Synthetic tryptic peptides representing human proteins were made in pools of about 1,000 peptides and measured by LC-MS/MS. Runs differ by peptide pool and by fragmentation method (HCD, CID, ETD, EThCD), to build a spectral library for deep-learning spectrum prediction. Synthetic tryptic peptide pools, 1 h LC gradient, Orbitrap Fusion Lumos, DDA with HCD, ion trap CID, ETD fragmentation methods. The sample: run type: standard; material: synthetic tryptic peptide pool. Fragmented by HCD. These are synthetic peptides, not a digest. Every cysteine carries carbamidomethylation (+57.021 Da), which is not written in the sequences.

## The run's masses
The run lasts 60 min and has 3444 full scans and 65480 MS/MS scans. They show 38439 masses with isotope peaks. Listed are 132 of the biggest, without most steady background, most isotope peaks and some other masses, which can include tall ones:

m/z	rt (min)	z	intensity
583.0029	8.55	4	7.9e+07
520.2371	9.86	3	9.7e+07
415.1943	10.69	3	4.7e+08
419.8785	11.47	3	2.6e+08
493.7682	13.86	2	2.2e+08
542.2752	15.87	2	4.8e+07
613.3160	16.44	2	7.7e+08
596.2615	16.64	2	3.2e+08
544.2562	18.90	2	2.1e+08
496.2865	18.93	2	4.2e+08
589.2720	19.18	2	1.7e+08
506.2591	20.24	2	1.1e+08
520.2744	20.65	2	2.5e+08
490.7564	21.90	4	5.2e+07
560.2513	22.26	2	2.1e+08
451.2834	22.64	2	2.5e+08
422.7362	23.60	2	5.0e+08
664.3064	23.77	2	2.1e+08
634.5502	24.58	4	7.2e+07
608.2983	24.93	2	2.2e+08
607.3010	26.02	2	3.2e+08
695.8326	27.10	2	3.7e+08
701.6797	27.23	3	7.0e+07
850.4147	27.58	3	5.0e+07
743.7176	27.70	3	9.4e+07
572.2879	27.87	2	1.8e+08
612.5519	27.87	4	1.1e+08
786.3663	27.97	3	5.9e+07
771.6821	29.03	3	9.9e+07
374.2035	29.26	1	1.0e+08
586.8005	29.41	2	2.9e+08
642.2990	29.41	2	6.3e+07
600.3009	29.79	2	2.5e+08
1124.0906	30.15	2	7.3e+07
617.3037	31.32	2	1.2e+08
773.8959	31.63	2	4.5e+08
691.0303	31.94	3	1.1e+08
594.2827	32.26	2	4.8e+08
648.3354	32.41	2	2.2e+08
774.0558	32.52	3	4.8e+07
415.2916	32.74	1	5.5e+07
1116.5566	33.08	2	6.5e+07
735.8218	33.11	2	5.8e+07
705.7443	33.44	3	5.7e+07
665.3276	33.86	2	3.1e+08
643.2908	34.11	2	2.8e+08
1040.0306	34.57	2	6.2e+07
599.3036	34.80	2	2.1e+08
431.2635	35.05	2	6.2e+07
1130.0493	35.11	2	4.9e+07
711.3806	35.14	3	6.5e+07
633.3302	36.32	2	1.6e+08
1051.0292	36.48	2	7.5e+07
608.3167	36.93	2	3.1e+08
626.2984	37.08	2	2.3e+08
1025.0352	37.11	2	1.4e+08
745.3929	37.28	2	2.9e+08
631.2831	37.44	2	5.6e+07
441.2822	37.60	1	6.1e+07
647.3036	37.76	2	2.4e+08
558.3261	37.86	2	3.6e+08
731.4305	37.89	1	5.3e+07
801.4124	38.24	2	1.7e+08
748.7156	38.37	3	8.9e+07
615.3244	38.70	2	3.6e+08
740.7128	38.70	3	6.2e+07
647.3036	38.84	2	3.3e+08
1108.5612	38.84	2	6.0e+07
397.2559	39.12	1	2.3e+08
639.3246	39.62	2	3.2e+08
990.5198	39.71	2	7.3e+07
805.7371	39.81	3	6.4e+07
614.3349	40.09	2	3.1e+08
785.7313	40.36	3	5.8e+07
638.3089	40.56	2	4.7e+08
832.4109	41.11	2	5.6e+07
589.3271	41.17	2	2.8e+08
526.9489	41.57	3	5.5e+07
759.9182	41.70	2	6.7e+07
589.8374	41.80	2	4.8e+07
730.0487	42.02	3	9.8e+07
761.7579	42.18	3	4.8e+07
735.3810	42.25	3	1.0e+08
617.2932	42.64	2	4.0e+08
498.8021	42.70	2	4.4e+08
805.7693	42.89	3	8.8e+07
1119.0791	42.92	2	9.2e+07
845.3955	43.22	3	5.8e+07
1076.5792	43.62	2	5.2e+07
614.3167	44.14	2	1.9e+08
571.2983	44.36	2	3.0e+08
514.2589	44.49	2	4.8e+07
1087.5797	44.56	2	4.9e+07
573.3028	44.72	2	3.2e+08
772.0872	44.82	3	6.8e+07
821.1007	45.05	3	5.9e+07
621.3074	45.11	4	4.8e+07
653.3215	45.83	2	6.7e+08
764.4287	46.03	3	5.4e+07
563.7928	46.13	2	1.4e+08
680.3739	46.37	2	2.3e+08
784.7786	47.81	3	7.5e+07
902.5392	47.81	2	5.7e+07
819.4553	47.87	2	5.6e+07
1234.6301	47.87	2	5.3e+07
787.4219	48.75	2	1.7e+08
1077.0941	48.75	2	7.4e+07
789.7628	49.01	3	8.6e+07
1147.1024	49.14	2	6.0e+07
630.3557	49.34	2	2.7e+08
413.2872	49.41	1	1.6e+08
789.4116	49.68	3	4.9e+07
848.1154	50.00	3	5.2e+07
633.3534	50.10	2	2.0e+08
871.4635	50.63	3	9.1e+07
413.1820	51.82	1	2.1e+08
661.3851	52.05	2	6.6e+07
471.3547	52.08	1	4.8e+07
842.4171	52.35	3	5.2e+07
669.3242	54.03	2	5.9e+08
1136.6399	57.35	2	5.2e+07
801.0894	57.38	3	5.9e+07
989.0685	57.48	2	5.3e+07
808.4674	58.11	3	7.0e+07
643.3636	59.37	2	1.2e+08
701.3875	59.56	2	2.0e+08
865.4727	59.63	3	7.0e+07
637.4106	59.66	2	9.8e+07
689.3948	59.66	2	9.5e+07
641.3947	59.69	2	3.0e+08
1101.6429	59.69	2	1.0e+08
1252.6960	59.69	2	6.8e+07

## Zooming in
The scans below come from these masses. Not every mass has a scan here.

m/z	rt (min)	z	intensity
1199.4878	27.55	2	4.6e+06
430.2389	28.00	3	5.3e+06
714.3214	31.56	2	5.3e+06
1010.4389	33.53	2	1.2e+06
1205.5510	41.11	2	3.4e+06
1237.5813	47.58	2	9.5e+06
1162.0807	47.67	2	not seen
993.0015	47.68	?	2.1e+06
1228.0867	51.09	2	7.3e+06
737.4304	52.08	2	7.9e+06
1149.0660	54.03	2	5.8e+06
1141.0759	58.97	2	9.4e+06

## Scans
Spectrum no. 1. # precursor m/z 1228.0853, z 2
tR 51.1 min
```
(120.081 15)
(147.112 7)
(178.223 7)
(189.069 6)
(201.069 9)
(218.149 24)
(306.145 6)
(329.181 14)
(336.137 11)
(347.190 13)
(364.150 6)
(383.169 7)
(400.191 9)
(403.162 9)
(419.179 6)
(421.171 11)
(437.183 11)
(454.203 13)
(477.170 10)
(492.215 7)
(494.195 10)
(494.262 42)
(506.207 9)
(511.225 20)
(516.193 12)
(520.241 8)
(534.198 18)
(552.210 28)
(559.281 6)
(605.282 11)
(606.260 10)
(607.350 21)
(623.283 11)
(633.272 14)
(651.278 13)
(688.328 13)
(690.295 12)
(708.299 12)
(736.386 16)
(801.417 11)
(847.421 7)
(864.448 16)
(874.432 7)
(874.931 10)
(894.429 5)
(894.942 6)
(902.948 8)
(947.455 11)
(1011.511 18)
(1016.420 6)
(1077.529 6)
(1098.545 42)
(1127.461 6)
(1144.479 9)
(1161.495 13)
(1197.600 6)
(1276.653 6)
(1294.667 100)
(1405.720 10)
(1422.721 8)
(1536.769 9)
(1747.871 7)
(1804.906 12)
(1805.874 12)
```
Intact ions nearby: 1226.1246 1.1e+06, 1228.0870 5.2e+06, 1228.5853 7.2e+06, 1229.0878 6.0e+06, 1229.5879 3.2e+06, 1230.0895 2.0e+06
Ranking:
1. MGFTDVGPNNQPVSFQEIFEAK: 99%
Identified fragments: 147.112 -> y1; 218.149 -> y2; 347.190 -> y3; 494.262 -> y4; 607.350 -> y5; 736.386 -> y6; 864.448 -> y7; 1011.511 -> y8; 1098.545 -> y9; 1197.600 -> y10; 1294.667 -> y11; 1422.721 -> y12; 1536.769 -> y13; 1747.871 -> y15; 874.432 -> y15 2+; 902.948 -> y16 2+; 189.069 -> b2; 336.137 -> b3; 437.183 -> b4; 552.210 -> b5; 651.278 -> b6; 708.299 -> b7; 1161.495 -> b11; 329.181 -> y3-H2O; 847.421 -> y7-NH3; 1276.653 -> y11-H2O; 894.429 -> y16-NH3 2+; 419.179 -> b4-H2O; 534.198 -> b5-H2O; 633.272 -> b6-H2O; 690.295 -> b7-H2O; 1016.420 -> b10-NH3; 1144.479 -> b11-NH3; 623.283 -> a6; 306.145 -> int. GFT; 364.150 -> int. FTD; 383.169 -> int. GPNN; 421.171 -> int. GFTD; 454.203 -> int. PNNQ; 492.215 -> int. SFQE; 559.281 -> int. PVSFQ; 688.328 -> int. PVSFQE; 120.081 -> imm. F; 874.931 -> y15 2+ isotope; 894.942 -> y16-NH3 2+ isotope

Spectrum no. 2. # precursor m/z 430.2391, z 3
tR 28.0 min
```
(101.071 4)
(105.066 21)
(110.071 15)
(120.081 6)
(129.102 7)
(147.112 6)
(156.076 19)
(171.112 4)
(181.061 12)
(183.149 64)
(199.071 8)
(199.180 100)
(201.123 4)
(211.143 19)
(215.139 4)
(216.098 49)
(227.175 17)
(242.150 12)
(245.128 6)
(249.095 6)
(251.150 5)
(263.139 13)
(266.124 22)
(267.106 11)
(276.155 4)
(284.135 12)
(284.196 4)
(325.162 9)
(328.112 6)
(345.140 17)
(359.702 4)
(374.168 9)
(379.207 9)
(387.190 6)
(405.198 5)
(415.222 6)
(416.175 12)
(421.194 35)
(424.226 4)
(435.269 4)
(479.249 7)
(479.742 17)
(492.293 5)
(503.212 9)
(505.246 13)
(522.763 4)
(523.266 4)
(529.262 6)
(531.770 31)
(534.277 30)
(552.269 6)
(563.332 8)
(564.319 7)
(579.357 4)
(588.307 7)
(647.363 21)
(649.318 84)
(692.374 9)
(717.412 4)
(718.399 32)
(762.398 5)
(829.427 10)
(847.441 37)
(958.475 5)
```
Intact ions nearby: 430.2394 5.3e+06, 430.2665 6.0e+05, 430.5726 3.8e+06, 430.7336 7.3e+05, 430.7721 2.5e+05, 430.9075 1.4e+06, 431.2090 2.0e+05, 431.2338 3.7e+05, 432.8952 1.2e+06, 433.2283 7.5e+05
Ranking:
1. LISQEALLHQH: 99%
Identified fragments: 156.076 -> y1; 284.135 -> y2; 421.194 -> y3; 534.277 -> y4; 647.363 -> y5; 718.399 -> y6; 359.702 -> y6 2+; 847.441 -> y7; 424.226 -> y7 2+; 531.770 -> y9 2+; 588.307 -> y10 2+; 227.175 -> b2; 266.124 -> y2-H2O; 267.106 -> y2-NH3; 829.427 -> y7-H2O; 415.222 -> y7-H2O 2+; 958.475 -> y8-NH3; 479.249 -> y8-H2O 2+; 479.742 -> y8-NH3 2+; 522.763 -> y9-H2O 2+; 199.180 -> a2; 201.123 -> int. IS; 216.098 -> int. SQ; 251.150 -> int. LH; 345.140 -> int. SQE; 379.207 -> int. LHQ; 416.175 -> int. SQEA; 435.269 -> int. ALLH; 492.293 -> int. LLHQ; 101.071 -> imm. Q; 110.071 -> imm. H; 523.266 -> y9-H2O 2+ isotope

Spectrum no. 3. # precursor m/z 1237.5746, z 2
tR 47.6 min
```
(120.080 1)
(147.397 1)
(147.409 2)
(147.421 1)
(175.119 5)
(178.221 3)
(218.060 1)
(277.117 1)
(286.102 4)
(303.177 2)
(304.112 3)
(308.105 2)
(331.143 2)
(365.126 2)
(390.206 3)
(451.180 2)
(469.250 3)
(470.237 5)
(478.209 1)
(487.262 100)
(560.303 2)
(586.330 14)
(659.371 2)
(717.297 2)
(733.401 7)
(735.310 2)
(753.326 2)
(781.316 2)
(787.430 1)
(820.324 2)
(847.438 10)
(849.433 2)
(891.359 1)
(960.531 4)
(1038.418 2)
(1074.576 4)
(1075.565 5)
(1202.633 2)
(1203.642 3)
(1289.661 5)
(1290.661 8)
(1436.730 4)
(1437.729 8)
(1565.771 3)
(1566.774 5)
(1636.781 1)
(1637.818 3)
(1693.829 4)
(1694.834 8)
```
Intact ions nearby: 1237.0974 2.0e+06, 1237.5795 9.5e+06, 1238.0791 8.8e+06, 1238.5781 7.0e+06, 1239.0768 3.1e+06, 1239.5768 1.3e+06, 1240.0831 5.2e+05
Ranking:
1. SSEFCGLGAEFSQNLNFVPSQR: 99%
Identified fragments: 175.119 -> y1; 303.177 -> y2; 390.206 -> y3; 487.262 -> y4; 586.330 -> y5; 733.401 -> y6; 847.438 -> y7; 960.531 -> y8; 1074.576 -> y9; 1202.633 -> y10; 1289.661 -> y11; 1436.730 -> y12; 1565.771 -> y13; 1636.781 -> y14; 1693.829 -> y15; 304.112 -> b3; 451.180 -> b4; 781.316 -> b7; 1038.418 -> b10; 469.250 -> y4-H2O; 470.237 -> y4-NH3; 286.102 -> b3-H2O; 820.324 -> b8-H2O; 891.359 -> b9-H2O; 753.326 -> a7; 218.060 -> int. CG; 277.117 -> int. EF; 308.105 -> int. FC; 331.143 -> int. CGL; 365.126 -> int. FCG; 478.209 -> int. FCGL; 120.080 -> imm. F; 1075.565 -> y9 isotope; 1203.642 -> y10 isotope; 1290.661 -> y11 isotope; 1566.774 -> y13 isotope

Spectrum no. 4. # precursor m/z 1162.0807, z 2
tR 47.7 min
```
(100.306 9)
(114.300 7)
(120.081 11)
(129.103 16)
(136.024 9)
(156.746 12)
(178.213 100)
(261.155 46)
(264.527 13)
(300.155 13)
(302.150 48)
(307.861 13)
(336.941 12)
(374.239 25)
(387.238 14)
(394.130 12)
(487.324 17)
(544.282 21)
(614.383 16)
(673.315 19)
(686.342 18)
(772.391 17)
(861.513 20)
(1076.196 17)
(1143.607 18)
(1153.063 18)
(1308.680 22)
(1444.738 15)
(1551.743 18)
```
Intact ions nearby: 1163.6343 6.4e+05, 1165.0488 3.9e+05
Ranking:
1. PFGLEEVNESSCLSSSLLINK: 90%
Identified fragments: 261.155 -> y2; 374.239 -> y3; 487.324 -> y4; 861.513 -> y8; 1308.680 -> y12; 1551.743 -> y14; 302.150 -> b3; 544.282 -> b5; 673.315 -> b6; 772.391 -> b7; 129.103 -> y1-H2O; 1153.063 -> parent-H2O 2+; 300.155 -> int. GLE; 120.081 -> imm. F

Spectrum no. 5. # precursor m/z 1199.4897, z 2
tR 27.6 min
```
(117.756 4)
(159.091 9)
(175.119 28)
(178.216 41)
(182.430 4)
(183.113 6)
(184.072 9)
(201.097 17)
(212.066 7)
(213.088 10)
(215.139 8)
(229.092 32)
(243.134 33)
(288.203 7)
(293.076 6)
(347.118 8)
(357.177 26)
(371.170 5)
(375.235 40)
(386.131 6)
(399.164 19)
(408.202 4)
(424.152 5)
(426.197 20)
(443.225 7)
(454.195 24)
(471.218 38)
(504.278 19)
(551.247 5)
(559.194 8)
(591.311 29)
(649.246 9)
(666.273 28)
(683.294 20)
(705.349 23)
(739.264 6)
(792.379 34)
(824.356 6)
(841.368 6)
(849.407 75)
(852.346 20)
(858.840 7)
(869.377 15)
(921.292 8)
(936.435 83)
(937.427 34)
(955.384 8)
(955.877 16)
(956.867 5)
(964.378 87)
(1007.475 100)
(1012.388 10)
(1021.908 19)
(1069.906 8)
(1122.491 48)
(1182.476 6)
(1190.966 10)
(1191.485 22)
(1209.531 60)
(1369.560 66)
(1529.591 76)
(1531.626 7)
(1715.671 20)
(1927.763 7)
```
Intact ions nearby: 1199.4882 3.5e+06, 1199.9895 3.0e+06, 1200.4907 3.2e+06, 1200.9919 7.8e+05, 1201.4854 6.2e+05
Ranking:
1. LENNPDWCCSDASGSNSESLR: 99%
Identified fragments: 175.119 -> y1; 288.203 -> y2; 375.235 -> y3; 504.278 -> y4; 591.311 -> y5; 705.349 -> y6; 792.379 -> y7; 849.407 -> y8; 936.435 -> y9; 1007.475 -> y10; 1122.491 -> y11; 1209.531 -> y12; 1369.560 -> y13; 1529.591 -> y14; 1715.671 -> y15; 1927.763 -> y17; 964.378 -> y17 2+; 243.134 -> b2; 357.177 -> b3; 471.218 -> b4; 683.294 -> b6; 869.377 -> b7; 955.384 -> y17-H2O 2+; 955.877 -> y17-NH3 2+; 1069.906 -> y19-NH3 2+; 454.195 -> b4-NH3; 551.247 -> b5-NH3; 666.273 -> b6-NH3; 852.346 -> b7-NH3; 1012.388 -> b8-NH3; 215.139 -> a2; 443.225 -> a4; 1190.966 -> parent-NH3 2+; 201.097 -> int. NN-CO; 213.088 -> int. PD; 229.092 -> int. NN; 347.118 -> int. WC; 399.164 -> int. PDW; 559.194 -> int. PDWC; 159.091 -> imm. W; 937.427 -> y9 isotope; 1191.485 -> parent-NH3 2+ isotope

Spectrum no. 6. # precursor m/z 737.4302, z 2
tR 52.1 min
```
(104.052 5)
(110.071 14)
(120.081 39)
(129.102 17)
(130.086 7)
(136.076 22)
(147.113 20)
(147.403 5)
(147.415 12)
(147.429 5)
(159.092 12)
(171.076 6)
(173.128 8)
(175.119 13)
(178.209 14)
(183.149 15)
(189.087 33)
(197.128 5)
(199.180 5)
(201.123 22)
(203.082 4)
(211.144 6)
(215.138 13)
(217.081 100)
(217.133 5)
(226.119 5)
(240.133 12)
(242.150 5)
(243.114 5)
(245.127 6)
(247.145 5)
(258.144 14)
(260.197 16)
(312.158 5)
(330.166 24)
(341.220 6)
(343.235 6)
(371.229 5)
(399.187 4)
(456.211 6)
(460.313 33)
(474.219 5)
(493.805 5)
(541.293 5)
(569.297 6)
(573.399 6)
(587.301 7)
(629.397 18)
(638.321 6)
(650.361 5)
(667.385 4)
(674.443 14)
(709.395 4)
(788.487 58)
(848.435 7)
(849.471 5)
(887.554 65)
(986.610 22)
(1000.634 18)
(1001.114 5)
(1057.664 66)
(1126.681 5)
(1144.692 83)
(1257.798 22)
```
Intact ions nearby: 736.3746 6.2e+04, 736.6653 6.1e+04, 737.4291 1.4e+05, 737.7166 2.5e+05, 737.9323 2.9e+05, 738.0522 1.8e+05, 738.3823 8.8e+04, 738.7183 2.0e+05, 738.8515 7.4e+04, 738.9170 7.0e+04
Ranking:
1. SELSGLVNTISILK: 99%
Identified fragments: 147.113 -> y1; 260.197 -> y2; 460.313 -> y4; 573.399 -> y5; 674.443 -> y6; 788.487 -> y7; 887.554 -> y8; 1000.634 -> y9; 1057.664 -> y10; 1144.692 -> y11; 629.397 -> y12 2+; 217.081 -> b2; 330.166 -> b3; 474.219 -> b5; 587.301 -> b6; 129.102 -> y1-H2O; 130.086 -> y1-NH3; 1126.681 -> y11-H2O; 312.158 -> b3-H2O; 399.187 -> b4-H2O; 456.211 -> b5-H2O; 569.297 -> b6-H2O; 189.087 -> a2; 173.128 -> int. LS-CO; 197.128 -> int. TI-H2O; 201.123 -> int. LS; 215.138 -> int. TI; 240.133 -> int. LSG-H2O; 258.144 -> int. LSG; 371.229 -> int. LSGL

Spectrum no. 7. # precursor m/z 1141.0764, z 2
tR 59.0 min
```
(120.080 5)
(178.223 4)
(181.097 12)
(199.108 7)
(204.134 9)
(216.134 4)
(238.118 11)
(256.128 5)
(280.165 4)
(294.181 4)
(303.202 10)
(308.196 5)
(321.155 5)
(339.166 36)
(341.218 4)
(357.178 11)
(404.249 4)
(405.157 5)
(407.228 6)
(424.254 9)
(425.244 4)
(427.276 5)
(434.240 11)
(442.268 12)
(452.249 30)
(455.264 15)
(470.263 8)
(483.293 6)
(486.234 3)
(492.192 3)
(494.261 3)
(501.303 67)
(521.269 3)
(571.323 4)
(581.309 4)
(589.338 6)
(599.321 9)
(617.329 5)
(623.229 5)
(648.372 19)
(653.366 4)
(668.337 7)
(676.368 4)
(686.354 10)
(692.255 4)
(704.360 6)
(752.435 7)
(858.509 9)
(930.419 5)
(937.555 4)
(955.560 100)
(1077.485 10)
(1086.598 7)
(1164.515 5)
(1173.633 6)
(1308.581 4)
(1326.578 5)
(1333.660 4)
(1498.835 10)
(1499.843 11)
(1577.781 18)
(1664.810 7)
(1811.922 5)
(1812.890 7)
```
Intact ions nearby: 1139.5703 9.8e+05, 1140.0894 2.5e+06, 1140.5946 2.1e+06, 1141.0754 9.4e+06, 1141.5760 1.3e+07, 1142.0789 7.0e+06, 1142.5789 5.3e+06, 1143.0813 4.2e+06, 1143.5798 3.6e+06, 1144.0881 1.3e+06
Ranking:
1. TGPTIFSPFCSMPPLFPTVGK: 98%
Identified fragments: 204.134 -> y2; 303.202 -> y3; 404.249 -> y4; 501.303 -> y5; 648.372 -> y6; 858.509 -> y8; 955.560 -> y9; 1086.598 -> y10; 1173.633 -> y11; 1333.660 -> y12; 1577.781 -> y14; 1664.810 -> y15; 256.128 -> b3; 357.178 -> b4; 470.263 -> b5; 617.329 -> b6; 704.360 -> b7; 1326.578 -> b12; 483.293 -> y5-H2O; 937.555 -> y9-H2O; 238.118 -> b3-H2O; 339.166 -> b4-H2O; 452.249 -> b5-H2O; 599.321 -> b6-H2O; 686.354 -> b7-H2O; 1308.581 -> b12-H2O; 442.268 -> a5; 589.338 -> a6; 676.368 -> a7; 181.097 -> int. PT-H2O; 199.108 -> int. PT; 308.196 -> int. PPL; 405.157 -> int. PFC; 455.264 -> int. PPLF; 492.192 -> int. SPFC; 623.229 -> int. PFCSM; 653.366 -> int. PPLFPT; 120.080 -> imm. F

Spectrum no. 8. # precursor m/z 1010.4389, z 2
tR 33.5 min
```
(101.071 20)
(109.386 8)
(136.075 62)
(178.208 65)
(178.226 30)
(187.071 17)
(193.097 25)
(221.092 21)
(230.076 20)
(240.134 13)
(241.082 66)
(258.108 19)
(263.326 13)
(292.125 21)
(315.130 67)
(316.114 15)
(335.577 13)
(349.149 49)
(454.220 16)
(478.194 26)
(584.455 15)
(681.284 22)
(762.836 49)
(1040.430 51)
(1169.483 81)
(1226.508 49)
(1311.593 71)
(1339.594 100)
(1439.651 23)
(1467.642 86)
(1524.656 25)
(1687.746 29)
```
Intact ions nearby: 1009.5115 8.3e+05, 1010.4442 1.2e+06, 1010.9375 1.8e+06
Ranking:
1. NDSEYRQFEGLQGYQEG: 99%
Identified fragments: 681.284 -> y6; 230.076 -> b2; 1040.430 -> b8; 1169.483 -> b9; 1226.508 -> b10; 1339.594 -> b11; 1467.642 -> b12; 1524.656 -> b13; 762.836 -> b13 2+; 1687.746 -> b14; 187.071 -> y2-H2O; 315.130 -> y3-H2O; 316.114 -> y3-NH3; 478.194 -> y4-H2O; 1311.593 -> a11; 1439.651 -> a12; 193.097 -> int. GY-CO; 221.092 -> int. GY; 258.108 -> int. QE; 292.125 -> int. YQ; 349.149 -> int. QGY; 101.071 -> imm. Q; 136.075 -> imm. Y

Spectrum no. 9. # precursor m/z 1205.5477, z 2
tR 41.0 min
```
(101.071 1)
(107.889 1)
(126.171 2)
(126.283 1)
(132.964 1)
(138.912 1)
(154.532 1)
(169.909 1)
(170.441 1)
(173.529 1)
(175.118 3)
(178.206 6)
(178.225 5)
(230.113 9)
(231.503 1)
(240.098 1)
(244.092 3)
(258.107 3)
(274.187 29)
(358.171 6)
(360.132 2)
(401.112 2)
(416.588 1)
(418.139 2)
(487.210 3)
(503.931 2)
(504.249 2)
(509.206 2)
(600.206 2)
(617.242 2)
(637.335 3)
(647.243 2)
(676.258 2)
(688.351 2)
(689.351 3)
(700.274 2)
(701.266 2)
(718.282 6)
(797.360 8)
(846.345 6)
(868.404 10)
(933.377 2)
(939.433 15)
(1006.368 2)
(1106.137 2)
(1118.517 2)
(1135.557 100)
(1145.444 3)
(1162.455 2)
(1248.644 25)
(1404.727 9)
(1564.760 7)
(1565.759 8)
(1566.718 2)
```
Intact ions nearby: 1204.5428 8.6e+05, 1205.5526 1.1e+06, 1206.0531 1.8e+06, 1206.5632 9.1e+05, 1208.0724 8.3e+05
Ranking:
1. TQQECAQCGVIPVAACTFDVR: 99%
Identified fragments: 175.118 -> y1; 274.187 -> y2; 637.335 -> y5; 797.360 -> y6; 868.404 -> y7; 939.433 -> y8; 1135.557 -> y10; 1248.644 -> y11; 1404.727 -> y13; 1564.760 -> y14; 230.113 -> b2; 358.171 -> b3; 487.210 -> b4; 647.243 -> b5; 718.282 -> b6; 846.345 -> b7; 1006.368 -> b8; 1162.455 -> b10; 1118.517 -> y10-NH3; 700.274 -> b6-H2O; 1145.444 -> b10-NH3; 240.098 -> int. QE-H2O; 258.107 -> int. QE; 360.132 -> int. CAQ; 418.139 -> int. QEC; 101.071 -> imm. Q; 701.266 -> b6-H2O isotope; 1565.759 -> y14 isotope

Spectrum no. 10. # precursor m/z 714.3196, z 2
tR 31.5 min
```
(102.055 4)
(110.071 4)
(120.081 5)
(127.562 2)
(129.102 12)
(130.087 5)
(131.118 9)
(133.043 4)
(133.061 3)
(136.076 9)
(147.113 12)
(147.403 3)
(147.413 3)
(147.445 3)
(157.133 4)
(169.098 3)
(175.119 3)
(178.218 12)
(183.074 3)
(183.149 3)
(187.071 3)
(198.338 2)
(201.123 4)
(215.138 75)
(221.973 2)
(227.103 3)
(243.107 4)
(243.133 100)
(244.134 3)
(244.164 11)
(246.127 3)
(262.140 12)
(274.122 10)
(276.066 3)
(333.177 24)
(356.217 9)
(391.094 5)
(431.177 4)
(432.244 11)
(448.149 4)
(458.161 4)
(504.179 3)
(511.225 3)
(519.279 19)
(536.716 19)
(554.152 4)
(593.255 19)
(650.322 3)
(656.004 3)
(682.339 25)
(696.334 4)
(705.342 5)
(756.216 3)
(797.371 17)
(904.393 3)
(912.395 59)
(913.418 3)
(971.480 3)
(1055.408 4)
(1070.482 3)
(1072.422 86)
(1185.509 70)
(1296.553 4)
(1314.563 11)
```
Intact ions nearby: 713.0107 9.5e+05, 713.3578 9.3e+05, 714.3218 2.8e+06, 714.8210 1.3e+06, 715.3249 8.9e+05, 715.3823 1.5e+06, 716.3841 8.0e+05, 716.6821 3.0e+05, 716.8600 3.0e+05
Ranking:
1. LELCDDYSVADK: 99%
Identified fragments: 147.113 -> y1; 262.140 -> y2; 333.177 -> y3; 432.244 -> y4; 519.279 -> y5; 682.339 -> y6; 797.371 -> y7; 912.395 -> y8; 1072.422 -> y9; 536.716 -> y9 2+; 1185.509 -> y10; 593.255 -> y10 2+; 1314.563 -> y11; 243.133 -> b2; 356.217 -> b3; 129.102 -> y1-H2O; 130.087 -> y1-NH3; 244.134 -> y2-H2O; 1055.408 -> y9-NH3; 1296.553 -> y11-H2O; 215.138 -> a2; 187.071 -> int. AD; 246.127 -> int. LC-CO; 274.122 -> int. LC; 276.066 -> int. CD; 391.094 -> int. CDD; 504.179 -> int. LCDD; 554.152 -> int. CDDY; 102.055 -> imm. E; 133.043 -> imm. C(cam); 136.076 -> imm. Y

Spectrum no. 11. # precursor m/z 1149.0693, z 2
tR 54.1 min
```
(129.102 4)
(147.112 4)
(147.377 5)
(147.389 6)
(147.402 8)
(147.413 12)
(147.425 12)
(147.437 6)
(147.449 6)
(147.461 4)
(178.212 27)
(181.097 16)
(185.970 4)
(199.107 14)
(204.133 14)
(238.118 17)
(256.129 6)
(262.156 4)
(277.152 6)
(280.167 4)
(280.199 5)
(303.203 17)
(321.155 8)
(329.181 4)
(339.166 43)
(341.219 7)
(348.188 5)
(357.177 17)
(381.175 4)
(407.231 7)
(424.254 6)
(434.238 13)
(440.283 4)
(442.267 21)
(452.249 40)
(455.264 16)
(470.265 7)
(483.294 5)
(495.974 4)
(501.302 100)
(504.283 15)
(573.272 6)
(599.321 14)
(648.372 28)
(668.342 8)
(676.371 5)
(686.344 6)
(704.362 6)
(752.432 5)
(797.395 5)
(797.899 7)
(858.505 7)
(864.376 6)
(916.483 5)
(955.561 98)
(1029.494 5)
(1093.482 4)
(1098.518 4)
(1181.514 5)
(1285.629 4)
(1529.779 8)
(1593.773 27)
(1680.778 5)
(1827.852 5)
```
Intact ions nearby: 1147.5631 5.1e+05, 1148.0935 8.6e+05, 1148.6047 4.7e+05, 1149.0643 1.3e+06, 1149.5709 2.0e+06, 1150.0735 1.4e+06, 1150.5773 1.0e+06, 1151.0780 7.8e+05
Against scan 7, the neutral mass is about 15.99 Da heavier. The peaks in common include scan 7's b5, b7, y2, y3, y5, y6, y8 and y9. Moved by the same mass: that scan's y14 to 1593.773.
Ranking:
1. TGPTIFSPFCSM[Oxidation]PPLFPTVGK: 95%
Identified fragments: 147.112 -> y1; 204.133 -> y2; 303.203 -> y3; 501.302 -> y5; 648.372 -> y6; 858.505 -> y8; 955.561 -> y9; 1593.773 -> y14; 797.395 -> y14 2+; 1827.852 -> y16; 256.129 -> b3; 357.177 -> b4; 470.265 -> b5; 704.362 -> b7; 129.102 -> y1-H2O; 483.294 -> y5-H2O; 1529.779 -> y14-CH4SO; 238.118 -> b3-H2O; 339.166 -> b4-H2O; 452.249 -> b5-H2O; 599.321 -> b6-H2O; 686.344 -> b7-H2O; 329.181 -> a4; 442.267 -> a5; 676.371 -> a7; 181.097 -> int. PT-H2O; 199.107 -> int. PT; 348.188 -> int. IFS; 455.264 -> int. PPLF; 797.899 -> y14 2+ isotope

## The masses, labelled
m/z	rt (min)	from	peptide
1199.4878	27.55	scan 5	LENNPDWCCSDASGSNSESLR
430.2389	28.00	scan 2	LISQEALLHQH
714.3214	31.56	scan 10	LELCDDYSVADK
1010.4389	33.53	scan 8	NDSEYRQFEGLQGYQEG
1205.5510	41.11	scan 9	TQQECAQCGVIPVAACTFDVR
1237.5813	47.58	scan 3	SSEFCGLGAEFSQNLNFVPSQR
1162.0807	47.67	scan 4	PFGLEEVNESSCLSSSLLINK
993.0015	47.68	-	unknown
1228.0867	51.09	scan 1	MGFTDVGPNNQPVSFQEIFEAK
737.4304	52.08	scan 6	SELSGLVNTISILK
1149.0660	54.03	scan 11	TGPTIFSPFCSM[Oxidation]PPLFPTVGK
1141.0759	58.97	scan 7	TGPTIFSPFCSMPPLFPTVGK